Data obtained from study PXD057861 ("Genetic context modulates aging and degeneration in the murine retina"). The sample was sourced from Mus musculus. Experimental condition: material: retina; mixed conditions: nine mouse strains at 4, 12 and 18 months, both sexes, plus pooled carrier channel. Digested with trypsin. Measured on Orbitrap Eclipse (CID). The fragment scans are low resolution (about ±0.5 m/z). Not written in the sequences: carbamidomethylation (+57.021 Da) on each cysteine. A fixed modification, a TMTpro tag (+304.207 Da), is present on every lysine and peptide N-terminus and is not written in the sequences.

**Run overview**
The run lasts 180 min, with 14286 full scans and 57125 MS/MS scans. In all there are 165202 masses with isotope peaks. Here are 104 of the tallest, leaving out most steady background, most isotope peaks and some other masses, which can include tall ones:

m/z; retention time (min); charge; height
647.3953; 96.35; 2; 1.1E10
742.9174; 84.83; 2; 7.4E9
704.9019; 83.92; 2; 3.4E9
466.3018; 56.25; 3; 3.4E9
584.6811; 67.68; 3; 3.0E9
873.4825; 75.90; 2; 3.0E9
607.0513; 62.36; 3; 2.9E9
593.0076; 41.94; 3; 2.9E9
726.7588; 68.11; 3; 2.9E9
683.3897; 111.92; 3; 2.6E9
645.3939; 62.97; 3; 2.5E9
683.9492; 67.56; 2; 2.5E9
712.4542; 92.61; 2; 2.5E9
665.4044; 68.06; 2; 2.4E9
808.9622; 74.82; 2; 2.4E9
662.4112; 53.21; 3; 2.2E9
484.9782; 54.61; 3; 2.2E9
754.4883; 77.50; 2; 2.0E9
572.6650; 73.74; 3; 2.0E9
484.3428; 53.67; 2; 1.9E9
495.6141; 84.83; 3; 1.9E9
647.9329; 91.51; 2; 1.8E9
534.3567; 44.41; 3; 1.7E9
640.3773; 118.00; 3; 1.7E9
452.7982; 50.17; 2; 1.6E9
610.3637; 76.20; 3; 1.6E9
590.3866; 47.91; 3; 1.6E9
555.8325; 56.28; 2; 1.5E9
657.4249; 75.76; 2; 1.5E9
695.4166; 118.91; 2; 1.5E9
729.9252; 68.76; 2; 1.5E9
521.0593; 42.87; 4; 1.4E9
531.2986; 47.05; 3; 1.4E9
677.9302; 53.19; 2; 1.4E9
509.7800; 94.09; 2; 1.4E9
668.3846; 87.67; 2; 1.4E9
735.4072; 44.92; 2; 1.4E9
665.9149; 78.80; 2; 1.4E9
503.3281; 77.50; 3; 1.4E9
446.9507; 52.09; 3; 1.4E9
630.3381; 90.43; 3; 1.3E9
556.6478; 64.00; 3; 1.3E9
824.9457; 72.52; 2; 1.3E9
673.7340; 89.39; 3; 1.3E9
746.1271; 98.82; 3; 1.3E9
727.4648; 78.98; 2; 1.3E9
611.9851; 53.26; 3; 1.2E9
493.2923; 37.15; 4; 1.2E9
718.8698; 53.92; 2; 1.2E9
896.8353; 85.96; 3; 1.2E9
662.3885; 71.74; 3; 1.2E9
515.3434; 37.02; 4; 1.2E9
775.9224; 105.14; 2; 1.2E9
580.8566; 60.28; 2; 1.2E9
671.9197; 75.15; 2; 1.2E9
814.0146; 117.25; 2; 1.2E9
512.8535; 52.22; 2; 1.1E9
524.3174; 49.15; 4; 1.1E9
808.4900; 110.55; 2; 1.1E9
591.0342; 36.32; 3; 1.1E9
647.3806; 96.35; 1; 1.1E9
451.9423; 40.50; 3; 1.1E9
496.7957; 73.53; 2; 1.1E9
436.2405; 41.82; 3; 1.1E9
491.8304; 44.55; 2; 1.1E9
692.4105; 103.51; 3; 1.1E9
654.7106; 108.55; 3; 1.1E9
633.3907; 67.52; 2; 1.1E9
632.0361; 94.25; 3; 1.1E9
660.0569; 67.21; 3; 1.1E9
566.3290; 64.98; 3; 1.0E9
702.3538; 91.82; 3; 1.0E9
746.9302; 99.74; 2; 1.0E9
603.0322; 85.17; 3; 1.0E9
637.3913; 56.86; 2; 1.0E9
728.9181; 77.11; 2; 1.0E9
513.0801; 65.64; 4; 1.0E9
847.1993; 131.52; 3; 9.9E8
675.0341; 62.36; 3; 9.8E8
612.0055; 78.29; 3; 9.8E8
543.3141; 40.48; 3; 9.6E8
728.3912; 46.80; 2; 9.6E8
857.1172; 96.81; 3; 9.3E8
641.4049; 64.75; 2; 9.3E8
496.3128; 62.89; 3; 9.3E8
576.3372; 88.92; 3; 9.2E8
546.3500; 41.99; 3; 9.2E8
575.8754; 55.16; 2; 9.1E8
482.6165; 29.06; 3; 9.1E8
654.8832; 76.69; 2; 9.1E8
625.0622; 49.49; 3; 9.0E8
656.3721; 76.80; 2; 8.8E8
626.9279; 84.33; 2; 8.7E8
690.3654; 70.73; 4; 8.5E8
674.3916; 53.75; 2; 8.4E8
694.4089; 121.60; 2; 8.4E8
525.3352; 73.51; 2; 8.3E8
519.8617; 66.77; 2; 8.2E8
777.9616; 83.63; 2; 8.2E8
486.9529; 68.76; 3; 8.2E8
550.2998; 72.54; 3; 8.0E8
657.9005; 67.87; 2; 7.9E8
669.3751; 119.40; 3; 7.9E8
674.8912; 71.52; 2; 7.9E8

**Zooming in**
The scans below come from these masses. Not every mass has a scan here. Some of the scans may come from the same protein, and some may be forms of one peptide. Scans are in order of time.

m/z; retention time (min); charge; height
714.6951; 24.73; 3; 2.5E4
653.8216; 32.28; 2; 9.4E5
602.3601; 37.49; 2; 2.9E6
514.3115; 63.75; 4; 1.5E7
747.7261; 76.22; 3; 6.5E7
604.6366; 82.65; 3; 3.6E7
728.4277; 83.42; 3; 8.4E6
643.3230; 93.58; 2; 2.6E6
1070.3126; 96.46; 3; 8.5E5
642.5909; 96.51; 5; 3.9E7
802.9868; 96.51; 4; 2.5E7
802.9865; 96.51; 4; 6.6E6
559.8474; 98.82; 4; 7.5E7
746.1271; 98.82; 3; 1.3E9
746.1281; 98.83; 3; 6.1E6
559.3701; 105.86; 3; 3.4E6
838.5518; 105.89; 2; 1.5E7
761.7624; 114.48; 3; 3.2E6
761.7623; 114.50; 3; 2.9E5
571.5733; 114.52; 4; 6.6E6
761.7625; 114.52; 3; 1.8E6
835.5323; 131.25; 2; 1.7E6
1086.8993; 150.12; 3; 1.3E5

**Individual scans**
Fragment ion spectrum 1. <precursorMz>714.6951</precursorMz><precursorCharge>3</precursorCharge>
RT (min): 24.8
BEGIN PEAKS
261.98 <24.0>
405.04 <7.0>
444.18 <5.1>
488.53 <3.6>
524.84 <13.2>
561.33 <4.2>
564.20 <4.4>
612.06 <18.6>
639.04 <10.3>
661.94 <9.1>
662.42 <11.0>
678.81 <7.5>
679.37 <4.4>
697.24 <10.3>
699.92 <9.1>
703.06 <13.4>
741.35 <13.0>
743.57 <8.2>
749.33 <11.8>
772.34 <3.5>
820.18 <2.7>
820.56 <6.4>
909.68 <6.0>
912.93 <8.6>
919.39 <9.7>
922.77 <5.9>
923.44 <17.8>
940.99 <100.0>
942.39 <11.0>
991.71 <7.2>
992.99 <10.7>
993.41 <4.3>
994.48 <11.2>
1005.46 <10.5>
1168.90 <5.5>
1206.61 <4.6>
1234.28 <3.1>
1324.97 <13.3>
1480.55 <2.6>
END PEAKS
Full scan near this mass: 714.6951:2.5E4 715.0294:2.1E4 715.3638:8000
Suggested sequence: RQSSGSTTNVASTPSDSR
Confidence: fairly confident, 90%
Competing matches: nothing close
Source protein: CLIP-associating protein 1 (Clasp1, A0A087WQ31)
Assignments: y2+ (261.98), b9++ (612.06), y13++ or b10++ (661.94), b11++ (697.24), b12++ (741.35), y7+ (749.33), y9+ (919.39), b16++ (940.99), b9-NH3+ (1206.61), b12+ (1480.55)

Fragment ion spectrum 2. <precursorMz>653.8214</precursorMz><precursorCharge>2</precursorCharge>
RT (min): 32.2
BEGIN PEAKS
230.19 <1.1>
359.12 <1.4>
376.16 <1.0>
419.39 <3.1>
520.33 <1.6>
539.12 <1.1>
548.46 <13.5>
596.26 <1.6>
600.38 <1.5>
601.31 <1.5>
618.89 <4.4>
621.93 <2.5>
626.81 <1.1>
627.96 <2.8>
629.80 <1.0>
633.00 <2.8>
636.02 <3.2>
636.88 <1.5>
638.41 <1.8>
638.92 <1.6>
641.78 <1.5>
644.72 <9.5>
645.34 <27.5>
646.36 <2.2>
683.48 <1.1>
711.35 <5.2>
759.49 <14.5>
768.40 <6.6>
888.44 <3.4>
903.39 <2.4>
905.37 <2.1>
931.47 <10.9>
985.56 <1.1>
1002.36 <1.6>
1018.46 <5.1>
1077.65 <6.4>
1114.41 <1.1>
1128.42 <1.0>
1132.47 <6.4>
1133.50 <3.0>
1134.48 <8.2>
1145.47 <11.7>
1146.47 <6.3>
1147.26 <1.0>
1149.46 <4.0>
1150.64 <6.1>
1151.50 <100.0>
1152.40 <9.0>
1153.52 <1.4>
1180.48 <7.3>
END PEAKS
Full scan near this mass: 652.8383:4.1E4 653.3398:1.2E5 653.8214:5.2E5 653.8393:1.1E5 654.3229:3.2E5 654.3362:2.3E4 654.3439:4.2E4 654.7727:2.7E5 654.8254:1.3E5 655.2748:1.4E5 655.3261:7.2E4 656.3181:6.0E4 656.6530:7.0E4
Suggested sequence: NEYGYSNR
Confidence: confident, 99%
Competing matches: nothing close
Source protein: Glyceraldehyde-3-phosphate dehydrogenase (Gapdh, P16858) (or a close relative)
Assignments: b1+ (419.39), a2+ (520.33), b2+ (548.46), precursor-H2O++ (644.72), b3+ (711.35), y6+ (759.49), b4+ (768.40), y7+ (888.44), a5+ (903.39), b5+ (931.47), b6+ (1018.46), b7+ (1132.47), b7+ iso1 (1133.50)

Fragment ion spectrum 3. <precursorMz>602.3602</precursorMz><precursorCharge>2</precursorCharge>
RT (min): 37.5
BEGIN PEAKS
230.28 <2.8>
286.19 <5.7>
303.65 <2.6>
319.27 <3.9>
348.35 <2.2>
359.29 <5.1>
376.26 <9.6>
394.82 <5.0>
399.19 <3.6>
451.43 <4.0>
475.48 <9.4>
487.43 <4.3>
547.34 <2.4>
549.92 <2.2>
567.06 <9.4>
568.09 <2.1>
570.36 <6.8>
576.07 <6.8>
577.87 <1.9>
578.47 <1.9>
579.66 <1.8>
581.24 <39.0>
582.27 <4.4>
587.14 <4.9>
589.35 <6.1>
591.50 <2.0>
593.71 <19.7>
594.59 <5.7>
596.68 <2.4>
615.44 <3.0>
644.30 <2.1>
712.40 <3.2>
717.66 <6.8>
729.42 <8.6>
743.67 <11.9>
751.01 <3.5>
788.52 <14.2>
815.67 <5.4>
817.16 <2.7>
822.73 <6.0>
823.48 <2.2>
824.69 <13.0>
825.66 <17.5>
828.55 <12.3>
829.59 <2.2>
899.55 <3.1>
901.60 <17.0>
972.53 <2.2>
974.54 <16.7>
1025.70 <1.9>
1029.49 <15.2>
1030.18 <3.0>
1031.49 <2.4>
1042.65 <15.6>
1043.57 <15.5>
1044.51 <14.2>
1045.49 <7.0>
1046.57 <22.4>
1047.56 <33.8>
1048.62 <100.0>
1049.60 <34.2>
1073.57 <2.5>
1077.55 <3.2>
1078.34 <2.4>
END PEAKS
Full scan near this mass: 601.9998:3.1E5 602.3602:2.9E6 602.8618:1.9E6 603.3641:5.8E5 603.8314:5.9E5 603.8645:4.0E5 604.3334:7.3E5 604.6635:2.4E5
Suggested sequence: AVNQAIQR
Confidence: confident, 99%
Competing matches: nothing close
Source protein: BBSome complex member BBS2 (Bbs2, Q9CWF6)
Assignments: y2-NH3+ (286.19), a1+ (348.35), b1+ (376.26), y3-NH3+ (399.19), b2+ (475.48), y4+ (487.43), b3+ (589.35), precursor-H2O++ (593.71), y5+ (615.44), y6-NH3+ (712.40), y6+ (729.42), b5+ (788.52), y7+ (828.55), y7+ iso1 (829.59), b6+ (901.60)

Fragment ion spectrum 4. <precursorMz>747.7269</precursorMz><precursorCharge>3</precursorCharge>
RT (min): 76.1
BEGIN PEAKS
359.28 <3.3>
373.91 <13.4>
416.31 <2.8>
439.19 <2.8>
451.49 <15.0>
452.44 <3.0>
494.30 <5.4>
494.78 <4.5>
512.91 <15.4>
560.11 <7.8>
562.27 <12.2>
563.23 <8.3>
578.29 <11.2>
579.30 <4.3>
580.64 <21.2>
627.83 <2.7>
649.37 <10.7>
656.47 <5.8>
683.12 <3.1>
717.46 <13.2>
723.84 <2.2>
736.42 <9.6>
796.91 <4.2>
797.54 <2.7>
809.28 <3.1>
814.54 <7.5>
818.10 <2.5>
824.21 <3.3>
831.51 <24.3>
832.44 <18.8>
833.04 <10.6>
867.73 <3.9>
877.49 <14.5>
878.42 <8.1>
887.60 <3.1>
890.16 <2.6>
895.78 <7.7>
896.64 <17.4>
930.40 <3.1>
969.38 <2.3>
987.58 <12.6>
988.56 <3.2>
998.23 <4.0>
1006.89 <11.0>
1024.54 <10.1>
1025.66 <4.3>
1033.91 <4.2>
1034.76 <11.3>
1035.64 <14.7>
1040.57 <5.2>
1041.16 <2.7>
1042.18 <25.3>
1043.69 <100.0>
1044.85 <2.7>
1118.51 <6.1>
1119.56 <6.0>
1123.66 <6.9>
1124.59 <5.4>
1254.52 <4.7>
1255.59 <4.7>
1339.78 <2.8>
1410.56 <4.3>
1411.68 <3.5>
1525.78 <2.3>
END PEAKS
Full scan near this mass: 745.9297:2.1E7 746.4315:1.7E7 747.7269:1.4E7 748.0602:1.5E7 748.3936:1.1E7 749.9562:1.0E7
Suggested sequence: SADAPMFVMGVNHEK
Confidence: confident, 99%
Competing matches: nothing close
Source protein: Glyceraldehyde-3-phosphate dehydrogenase (Gapdh, P16858)
Assignments: y3++ (359.28), y7+++ or b5++ (373.91), y4++ (416.31), y1+ (451.49), y1+ iso1 (452.44), y6++ (494.30), b7++ (512.91), b8++ (562.27), b3+ (578.29), b3+ iso1 (579.30), b9++ (627.83), b4+ (649.37), b10++ (656.47), y9++ (683.12), y3+ (717.46), y11++ (796.91), y4-NH3+ (814.54), y4+ (831.51), b6+ (877.49), b6+ iso1 (878.42), y13++ (890.16), y6+ (987.58), y6+ iso1 (988.56), b7+ (1024.54), b7+ iso1 (1025.66), y7+ (1118.51), b8+ (1123.66), b8+ iso1 (1124.59), b9+ (1254.52)

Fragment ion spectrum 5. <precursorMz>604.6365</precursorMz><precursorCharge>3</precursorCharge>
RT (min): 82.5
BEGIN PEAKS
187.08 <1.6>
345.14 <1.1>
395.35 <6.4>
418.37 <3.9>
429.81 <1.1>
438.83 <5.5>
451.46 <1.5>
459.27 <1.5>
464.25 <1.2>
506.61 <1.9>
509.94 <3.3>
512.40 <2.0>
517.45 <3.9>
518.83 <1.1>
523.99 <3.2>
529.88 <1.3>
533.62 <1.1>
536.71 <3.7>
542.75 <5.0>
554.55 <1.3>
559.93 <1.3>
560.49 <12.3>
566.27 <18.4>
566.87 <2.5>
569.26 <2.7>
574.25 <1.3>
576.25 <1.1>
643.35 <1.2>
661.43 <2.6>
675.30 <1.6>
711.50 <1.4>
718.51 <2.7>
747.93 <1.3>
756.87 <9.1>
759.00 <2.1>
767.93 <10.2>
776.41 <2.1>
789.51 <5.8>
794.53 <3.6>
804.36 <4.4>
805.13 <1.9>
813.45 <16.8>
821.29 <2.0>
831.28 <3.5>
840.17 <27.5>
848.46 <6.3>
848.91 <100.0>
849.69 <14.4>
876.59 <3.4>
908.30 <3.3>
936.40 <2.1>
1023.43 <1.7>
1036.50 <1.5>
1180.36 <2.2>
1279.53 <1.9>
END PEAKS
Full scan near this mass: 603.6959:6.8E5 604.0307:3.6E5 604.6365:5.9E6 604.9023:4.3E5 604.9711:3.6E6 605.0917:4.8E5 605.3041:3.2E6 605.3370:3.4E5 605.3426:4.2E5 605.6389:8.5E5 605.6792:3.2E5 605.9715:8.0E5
Suggested sequence: IVSNASCTTNCLAP
Confidence: fairly confident, 90%
Competing matches: nothing close
Source protein: Glyceraldehyde-3-phosphate dehydrogenase (Gapdh, P16858) (or a close relative)
Assignments: b5++ (395.35), b1+ (418.37), b6++ (438.83), b7-H2O++ (509.94), b2+ (517.45), b8-H2O++ (560.49), b8++ (569.26), b4+ (718.51), b11++ (756.87), y7+ (776.41), b5+ (789.51), b12-H2O++ (804.36), b12++ (813.45), b13-H2O++ (840.17), b13++ (848.91), b6+ (876.59), y8+ (936.40)

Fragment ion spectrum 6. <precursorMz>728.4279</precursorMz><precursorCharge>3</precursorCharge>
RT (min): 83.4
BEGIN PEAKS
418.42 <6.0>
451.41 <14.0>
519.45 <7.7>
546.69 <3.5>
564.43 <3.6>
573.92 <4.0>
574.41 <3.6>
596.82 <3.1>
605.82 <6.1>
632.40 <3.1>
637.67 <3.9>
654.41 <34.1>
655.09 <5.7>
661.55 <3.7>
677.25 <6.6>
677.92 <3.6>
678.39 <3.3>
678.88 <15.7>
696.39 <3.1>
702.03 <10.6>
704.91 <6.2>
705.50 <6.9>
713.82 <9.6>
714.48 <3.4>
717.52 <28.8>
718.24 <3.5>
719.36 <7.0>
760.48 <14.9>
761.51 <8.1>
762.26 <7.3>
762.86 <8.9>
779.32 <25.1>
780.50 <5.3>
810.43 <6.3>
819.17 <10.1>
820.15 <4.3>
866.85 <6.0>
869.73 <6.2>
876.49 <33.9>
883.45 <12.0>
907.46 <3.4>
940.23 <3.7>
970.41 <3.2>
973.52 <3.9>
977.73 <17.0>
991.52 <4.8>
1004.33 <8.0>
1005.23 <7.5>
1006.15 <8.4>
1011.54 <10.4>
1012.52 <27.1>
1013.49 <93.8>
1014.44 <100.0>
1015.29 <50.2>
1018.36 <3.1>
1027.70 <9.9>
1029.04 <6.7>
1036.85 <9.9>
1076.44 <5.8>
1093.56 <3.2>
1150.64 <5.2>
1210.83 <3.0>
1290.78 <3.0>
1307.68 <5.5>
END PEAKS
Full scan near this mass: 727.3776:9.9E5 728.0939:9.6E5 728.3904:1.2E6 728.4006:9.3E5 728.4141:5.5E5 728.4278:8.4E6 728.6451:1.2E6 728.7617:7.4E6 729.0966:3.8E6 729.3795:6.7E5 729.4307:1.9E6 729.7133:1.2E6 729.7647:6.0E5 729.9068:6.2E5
Suggested sequence: ITIFQERDPTNIK
Confidence: confident, 99%
Competing matches: nothing close
Source protein: Glyceraldehyde-3-phosphate dehydrogenase (Gapdh, P16858)
Assignments: b1+ (418.42), y1+ (451.41), b2+ (519.45), y2+ (564.43), y7++ (574.41), b3+ (632.40), b8++ (654.41), y4+ or b4+ (779.32), y5+ (876.49), y12++ (883.45), y6+ (991.52), b6+ (1036.85), b8+ (1307.68)

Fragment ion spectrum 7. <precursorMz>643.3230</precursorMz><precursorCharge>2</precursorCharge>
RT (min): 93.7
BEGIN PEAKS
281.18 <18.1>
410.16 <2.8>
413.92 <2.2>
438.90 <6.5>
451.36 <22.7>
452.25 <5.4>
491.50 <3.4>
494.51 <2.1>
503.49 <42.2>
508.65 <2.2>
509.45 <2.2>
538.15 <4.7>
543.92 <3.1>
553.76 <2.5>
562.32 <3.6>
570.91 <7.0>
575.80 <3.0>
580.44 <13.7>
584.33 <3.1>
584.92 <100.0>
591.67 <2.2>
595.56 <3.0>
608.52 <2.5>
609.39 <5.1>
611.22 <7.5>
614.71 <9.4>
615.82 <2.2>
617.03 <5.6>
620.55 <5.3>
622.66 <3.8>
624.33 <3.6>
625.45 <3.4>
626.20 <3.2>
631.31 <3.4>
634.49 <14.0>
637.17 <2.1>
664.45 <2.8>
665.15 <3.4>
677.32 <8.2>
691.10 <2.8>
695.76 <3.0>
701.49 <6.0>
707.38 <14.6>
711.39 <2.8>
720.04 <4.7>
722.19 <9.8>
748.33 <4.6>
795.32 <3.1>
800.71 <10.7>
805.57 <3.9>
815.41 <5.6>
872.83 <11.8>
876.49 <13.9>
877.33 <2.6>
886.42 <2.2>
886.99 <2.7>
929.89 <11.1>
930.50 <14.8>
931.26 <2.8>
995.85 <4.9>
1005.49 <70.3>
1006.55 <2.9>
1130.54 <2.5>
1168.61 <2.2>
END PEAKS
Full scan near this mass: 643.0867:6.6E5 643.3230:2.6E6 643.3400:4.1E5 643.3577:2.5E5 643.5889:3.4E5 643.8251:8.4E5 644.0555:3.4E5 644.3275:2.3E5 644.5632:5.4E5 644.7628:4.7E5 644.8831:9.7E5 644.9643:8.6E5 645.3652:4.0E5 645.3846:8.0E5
Suggested sequence: WGEAGAEYV
Confidence: confident, 99%
Competing matches: nothing close
Source protein: Glyceraldehyde-3-phosphate dehydrogenase (Gapdh, P16858)
Assignments: y2+ (281.18), y3+ (410.16), y6+ (609.39), precursor-H2O++ (634.49), b3+ (677.32), b4+ (748.33), y8+ (795.32), b5+ (805.57), b6+ (876.49), b6+ iso1 (877.33), b7+ (1005.49), b7+ iso1 (1006.55), b8+ (1168.61)

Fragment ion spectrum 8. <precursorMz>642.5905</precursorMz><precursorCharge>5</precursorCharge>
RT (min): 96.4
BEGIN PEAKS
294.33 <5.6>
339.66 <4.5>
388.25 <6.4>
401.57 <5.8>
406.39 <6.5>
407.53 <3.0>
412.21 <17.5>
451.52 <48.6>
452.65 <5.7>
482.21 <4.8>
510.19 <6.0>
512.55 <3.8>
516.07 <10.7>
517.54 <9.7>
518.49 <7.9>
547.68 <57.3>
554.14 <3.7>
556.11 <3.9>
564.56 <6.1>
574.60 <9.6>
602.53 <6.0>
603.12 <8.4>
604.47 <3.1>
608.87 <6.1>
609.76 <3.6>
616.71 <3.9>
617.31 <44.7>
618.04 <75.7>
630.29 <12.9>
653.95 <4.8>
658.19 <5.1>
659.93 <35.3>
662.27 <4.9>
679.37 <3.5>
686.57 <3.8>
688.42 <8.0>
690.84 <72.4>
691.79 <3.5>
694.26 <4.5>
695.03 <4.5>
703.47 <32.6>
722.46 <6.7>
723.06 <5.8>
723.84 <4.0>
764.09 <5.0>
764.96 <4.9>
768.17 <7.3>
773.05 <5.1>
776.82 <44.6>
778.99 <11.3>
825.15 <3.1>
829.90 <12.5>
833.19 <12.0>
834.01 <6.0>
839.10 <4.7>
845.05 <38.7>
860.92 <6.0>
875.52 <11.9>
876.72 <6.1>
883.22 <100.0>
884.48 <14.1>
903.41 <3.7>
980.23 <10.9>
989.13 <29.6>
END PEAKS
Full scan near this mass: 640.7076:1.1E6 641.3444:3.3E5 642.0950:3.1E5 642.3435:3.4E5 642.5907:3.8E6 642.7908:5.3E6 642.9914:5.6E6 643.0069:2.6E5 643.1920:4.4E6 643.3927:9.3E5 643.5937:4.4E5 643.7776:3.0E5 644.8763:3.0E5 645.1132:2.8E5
Against scan 6, this peptide measures about 1025.65 Da heavier. Recurring here: scan 6's y1+, y2+ and y7++.
Suggested sequence: LVINGKPITIFQERDPTNIK
Confidence: confident, 99%
Competing matches: nothing close
Source protein: Glyceraldehyde-3-phosphate dehydrogenase (Gapdh, P16858)
Assignments: y1+ (451.52), y1+ iso1 (452.65), b2+ (517.54), y2+ (564.56), y7++ (574.60), y10++ (776.82), b10++ (829.90), y11++ (833.19)

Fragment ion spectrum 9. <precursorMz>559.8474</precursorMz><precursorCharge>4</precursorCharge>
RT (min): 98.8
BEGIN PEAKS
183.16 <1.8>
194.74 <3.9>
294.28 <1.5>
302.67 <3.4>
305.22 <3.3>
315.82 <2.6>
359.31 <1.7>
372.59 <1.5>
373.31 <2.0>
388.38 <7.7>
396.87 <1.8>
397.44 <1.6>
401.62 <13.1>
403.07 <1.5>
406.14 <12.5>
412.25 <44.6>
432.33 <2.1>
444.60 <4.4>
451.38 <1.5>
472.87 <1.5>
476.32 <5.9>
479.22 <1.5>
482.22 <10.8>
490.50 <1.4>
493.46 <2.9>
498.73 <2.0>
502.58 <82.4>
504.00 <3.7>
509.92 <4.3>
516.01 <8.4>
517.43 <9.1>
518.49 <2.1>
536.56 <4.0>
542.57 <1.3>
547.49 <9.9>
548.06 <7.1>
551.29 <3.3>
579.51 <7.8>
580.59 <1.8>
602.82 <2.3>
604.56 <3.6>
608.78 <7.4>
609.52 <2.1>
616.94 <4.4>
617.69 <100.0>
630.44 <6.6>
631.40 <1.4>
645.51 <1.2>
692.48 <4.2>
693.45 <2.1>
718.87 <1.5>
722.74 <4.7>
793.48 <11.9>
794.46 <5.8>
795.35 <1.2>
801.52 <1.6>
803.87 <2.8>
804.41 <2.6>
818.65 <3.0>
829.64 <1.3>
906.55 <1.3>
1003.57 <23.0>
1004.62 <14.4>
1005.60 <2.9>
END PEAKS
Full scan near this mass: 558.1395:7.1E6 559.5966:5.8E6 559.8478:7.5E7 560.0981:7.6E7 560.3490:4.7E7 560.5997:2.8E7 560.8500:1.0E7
Suggested sequence: LVINGKPITIFQER
Confidence: confident, 99%
Competing matches: nothing close
Source protein: Glyceraldehyde-3-phosphate dehydrogenase (Gapdh, P16858)
Assignments: b5++ (401.62), y3+ (432.33), y8++ (502.58), b2+ (517.43), b2+ iso1 (518.49), y4+ (579.51), y4+ iso1 (580.59), b6++ (617.69), b3+ (630.44), b3+ iso1 (631.40), y5+ (692.48), y5+ iso1 (693.45), b8++ (722.74), y6+ (793.48), y6+ iso1 (794.46), y8+ (1003.57), y8+ iso1 (1004.62)

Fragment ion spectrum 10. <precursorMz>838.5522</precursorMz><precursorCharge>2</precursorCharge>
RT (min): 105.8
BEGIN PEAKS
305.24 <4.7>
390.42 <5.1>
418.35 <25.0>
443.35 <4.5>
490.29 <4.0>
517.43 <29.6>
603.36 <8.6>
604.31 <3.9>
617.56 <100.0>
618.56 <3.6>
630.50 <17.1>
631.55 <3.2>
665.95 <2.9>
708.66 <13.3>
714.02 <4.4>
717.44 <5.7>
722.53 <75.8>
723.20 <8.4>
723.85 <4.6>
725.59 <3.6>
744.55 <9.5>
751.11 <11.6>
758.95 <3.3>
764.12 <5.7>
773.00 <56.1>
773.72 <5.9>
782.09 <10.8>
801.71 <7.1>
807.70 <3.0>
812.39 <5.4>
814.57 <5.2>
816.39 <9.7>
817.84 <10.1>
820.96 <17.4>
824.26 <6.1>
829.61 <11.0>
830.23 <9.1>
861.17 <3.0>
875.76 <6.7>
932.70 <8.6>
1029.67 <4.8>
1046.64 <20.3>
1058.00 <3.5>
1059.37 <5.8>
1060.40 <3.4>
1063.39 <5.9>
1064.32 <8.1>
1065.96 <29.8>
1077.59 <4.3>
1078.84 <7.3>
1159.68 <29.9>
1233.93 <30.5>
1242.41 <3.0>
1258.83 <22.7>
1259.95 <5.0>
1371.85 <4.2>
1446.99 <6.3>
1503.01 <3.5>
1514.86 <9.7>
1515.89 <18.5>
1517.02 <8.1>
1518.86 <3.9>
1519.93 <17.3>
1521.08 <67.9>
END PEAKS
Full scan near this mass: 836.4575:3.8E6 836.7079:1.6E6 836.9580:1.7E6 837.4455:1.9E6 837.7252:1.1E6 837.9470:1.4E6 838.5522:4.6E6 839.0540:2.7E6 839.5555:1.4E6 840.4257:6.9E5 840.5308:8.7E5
Compared with scan 9, this peptide measures about 560.27 Da lighter. Shared peaks include scan 9's b2+, b3+, b6++ and b8++. Shifted by that mass: scan 9's y8+ to 443.35 (y4+ here).
Suggested sequence: LVINGKPITI
Confidence: confident, 99%
Competing matches: nothing close
Source protein: Glyceraldehyde-3-phosphate dehydrogenase (Gapdh, P16858)
Assignments: a1+ (390.42), b1+ (418.35), y4+ (443.35), b2+ (517.43), b6++ (617.56), b3+ (630.50), b3+ iso1 (631.55), b7++ (665.95), b8++ (722.53), b4+ (744.55), b9++ (773.00), b5+ (801.71), precursor-H2O++ (829.61), y5+ (875.76), y6+ (932.70), y7-NH3+ (1029.67), y7+ (1046.64), y8+ (1159.68), b6+ (1233.93), y9+ (1258.83), y9+ iso1 (1259.95)

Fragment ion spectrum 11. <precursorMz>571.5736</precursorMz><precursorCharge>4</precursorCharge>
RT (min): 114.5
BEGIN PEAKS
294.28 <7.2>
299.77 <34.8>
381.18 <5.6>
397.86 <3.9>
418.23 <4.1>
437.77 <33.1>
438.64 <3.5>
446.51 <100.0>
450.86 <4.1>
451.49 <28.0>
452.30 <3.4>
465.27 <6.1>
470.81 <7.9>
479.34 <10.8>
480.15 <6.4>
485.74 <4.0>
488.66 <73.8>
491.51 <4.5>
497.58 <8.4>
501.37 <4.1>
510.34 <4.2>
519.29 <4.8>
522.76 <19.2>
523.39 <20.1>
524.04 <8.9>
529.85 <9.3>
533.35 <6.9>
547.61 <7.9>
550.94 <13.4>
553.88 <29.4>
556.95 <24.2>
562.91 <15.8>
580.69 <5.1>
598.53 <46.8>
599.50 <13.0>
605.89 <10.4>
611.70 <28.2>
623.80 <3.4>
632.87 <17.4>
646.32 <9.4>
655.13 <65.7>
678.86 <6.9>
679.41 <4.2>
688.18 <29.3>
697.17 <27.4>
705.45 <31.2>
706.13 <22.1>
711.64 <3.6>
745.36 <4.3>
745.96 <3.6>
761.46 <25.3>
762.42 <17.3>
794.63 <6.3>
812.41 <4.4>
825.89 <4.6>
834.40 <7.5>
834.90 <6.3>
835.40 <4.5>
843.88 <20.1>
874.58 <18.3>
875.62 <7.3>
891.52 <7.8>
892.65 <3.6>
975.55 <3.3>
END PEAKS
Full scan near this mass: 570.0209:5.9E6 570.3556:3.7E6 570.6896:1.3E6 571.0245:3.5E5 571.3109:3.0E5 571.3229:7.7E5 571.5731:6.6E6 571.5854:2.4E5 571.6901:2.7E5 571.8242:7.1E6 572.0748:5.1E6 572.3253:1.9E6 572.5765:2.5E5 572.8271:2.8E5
Suggested sequence: LDLDLTSDSQPPVFK
Confidence: confident, 99%
Competing matches: nothing close
Source protein: Transcription intermediary factor 1-beta (Trim28, Q62318)
Assignments: y2++ (299.77), b1+ (418.23), b5++ (437.77), y5++ (446.51), y1+ (451.49), y1+ iso1 (452.30), b2+ (533.35), y7++ (553.88), y2+ (598.53), y2+ iso1 (599.50), y8++ (611.70), b9++ (632.87), y9++ (655.13), b10-H2O++ (688.18), y10++ (705.45), b4+ (761.46), y4+ (794.63), b13++ (843.88), b5+ (874.58), b5+ iso1 (875.62), y5+ (891.52), y5+ iso1 (892.65), b6+ (975.55)

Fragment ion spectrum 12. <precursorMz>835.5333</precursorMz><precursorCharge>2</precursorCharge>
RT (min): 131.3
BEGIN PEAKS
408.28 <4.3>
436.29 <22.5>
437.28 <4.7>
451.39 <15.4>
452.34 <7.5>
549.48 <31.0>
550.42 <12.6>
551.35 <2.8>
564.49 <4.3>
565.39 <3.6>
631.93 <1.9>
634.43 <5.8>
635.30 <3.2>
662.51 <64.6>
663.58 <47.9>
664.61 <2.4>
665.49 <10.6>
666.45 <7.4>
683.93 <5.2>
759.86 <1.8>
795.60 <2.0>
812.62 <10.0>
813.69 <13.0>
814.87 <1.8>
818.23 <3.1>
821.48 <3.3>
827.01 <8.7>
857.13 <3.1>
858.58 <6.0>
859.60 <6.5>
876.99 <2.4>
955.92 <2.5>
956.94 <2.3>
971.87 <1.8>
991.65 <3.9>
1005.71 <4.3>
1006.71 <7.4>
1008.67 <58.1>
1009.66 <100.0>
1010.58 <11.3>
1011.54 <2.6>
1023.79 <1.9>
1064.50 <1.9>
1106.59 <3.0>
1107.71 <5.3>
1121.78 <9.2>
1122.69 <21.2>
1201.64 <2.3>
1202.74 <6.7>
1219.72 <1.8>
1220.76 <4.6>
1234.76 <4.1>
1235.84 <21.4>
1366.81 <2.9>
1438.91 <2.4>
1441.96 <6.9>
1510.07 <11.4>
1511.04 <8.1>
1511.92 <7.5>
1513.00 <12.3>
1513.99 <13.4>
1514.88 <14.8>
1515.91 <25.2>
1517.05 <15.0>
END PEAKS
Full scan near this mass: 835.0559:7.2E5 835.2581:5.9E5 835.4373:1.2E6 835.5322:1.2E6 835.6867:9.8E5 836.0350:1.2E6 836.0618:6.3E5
Suggested sequence: MLLPVFTLK
Confidence: confident, 99%
Competing matches: nothing close
Source protein: BBSome complex member BBS2 (Bbs2, Q9CWF6)
Assignments: a1+ (408.28), b1+ (436.29), b1+ iso1 (437.28), y1+ (451.39), b2+ (549.48), b2+ iso1 (550.42), y2+ (564.49), a3+ (634.43), b3+ (662.51), y3+ (665.49), y4-NH3+ (795.60), y4+ (812.62), b5+ (858.58), y6-NH3+ (991.65), b6+ (1005.71), y6+ (1008.67), b7+ (1106.59), y7+ (1121.78), b8-NH3+ (1202.74), b8+ (1219.72), y8+ (1234.76)

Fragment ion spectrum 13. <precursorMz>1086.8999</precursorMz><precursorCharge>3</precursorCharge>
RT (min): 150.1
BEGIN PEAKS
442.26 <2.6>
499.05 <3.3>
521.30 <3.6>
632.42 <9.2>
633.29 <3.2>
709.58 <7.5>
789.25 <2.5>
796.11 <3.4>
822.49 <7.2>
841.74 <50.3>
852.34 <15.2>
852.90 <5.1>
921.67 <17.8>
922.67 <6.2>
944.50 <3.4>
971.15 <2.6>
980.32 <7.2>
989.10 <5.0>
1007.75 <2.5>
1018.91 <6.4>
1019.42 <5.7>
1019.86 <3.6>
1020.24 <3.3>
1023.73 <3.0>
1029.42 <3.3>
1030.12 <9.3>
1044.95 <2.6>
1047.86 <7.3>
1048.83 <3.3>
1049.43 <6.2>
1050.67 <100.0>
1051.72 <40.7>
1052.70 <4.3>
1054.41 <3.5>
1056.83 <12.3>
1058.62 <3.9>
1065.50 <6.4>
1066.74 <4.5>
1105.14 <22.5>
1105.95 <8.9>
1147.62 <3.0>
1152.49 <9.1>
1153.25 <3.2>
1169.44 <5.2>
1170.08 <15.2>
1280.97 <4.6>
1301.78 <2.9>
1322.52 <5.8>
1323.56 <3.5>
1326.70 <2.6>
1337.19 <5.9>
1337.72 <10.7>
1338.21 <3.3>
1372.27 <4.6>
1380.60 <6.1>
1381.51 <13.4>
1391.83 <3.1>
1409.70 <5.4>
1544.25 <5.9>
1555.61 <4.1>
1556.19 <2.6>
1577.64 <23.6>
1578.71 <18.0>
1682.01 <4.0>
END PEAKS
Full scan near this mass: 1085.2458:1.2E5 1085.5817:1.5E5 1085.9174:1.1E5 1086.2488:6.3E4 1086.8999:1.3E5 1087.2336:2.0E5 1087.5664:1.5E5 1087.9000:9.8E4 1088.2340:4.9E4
Suggested sequence: FSAVLVEPPPLNLPSAGLSSQELSGPGDGP with a sodium ion in place of a proton (+21.982 Da); the site is not settled
Confidence: tentative, 40%
Competing matches: another sequence or form - tentative, 60%
Source protein: Transcription intermediary factor 1-beta (Trim28, Q62318), if the peptide is right
Assignments: y5+ (442.26), b2-H2O+ (521.30), b4+ (709.58), b5+ (822.49), b13++ (841.74), b6+ (921.67), b6+ iso1 (922.67), b7+ (1050.67), b7+ iso1 (1051.72), y11+ (1065.50), b8+ (1147.62), y12+ (1152.49), b22++ (1280.97), y14+ (1322.52), y14+ iso1 (1323.56), b23++ (1337.72), y17+ (1577.64), y17+ iso1 (1578.71), b13+ (1682.01)

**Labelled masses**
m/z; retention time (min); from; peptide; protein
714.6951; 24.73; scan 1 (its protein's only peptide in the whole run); RQSSGSTTNVASTPSDSR; Clasp1 (rests on one peptide)
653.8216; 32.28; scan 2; NEYGYSNR; Gapdh (or a close relative)
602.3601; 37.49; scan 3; AVNQAIQR; Bbs2
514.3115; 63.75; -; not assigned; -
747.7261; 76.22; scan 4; SADAPMFVMGVNHEK; Gapdh
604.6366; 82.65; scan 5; IVSNASCTTNCLAP; Gapdh (or a close relative)
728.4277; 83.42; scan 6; ITIFQERDPTNIK; Gapdh
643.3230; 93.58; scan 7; WGEAGAEYV; Gapdh
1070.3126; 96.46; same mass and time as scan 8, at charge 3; LVINGKPITIFQERDPTNIK; Gapdh
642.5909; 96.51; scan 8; LVINGKPITIFQERDPTNIK; Gapdh
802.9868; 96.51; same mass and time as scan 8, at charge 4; LVINGKPITIFQERDPTNIK; Gapdh
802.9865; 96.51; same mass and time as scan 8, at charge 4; LVINGKPITIFQERDPTNIK; Gapdh
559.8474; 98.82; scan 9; LVINGKPITIFQER; Gapdh
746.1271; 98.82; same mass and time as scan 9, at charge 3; LVINGKPITIFQER; Gapdh
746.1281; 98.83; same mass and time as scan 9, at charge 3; LVINGKPITIFQER; Gapdh
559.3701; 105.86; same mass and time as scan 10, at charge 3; LVINGKPITI; Gapdh
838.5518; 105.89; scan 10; LVINGKPITI; Gapdh
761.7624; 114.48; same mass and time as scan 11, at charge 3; LDLDLTSDSQPPVFK; Trim28
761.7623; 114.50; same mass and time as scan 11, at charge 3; LDLDLTSDSQPPVFK; Trim28
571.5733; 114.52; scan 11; LDLDLTSDSQPPVFK; Trim28
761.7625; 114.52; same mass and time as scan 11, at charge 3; LDLDLTSDSQPPVFK; Trim28
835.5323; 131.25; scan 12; MLLPVFTLK; Bbs2
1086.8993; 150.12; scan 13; FSAVLVEPPPLNLPSAGLSSQELSGPGDGP and a sodium ion in place of a proton (+21.982 Da), position not fixed by the fragments (only a guess); Trim28, if the peptide is right

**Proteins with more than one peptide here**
- Scans 2, 4, 5, 6, 7, 8, 9 and 10: 8 peptides of Glyceraldehyde-3-phosphate dehydrogenase (Gapdh, P16858). These scans cover residues 65-93, 123-137, 144-157 and 314-321 of its 333 residues. 2 of the peptides could also come from a close relative.
- Scans 3 and 12: 2 peptides of BBSome complex member BBS2 (Bbs2, Q9CWF6). These scans cover residues 1-9 and 674-681 of its 721 residues.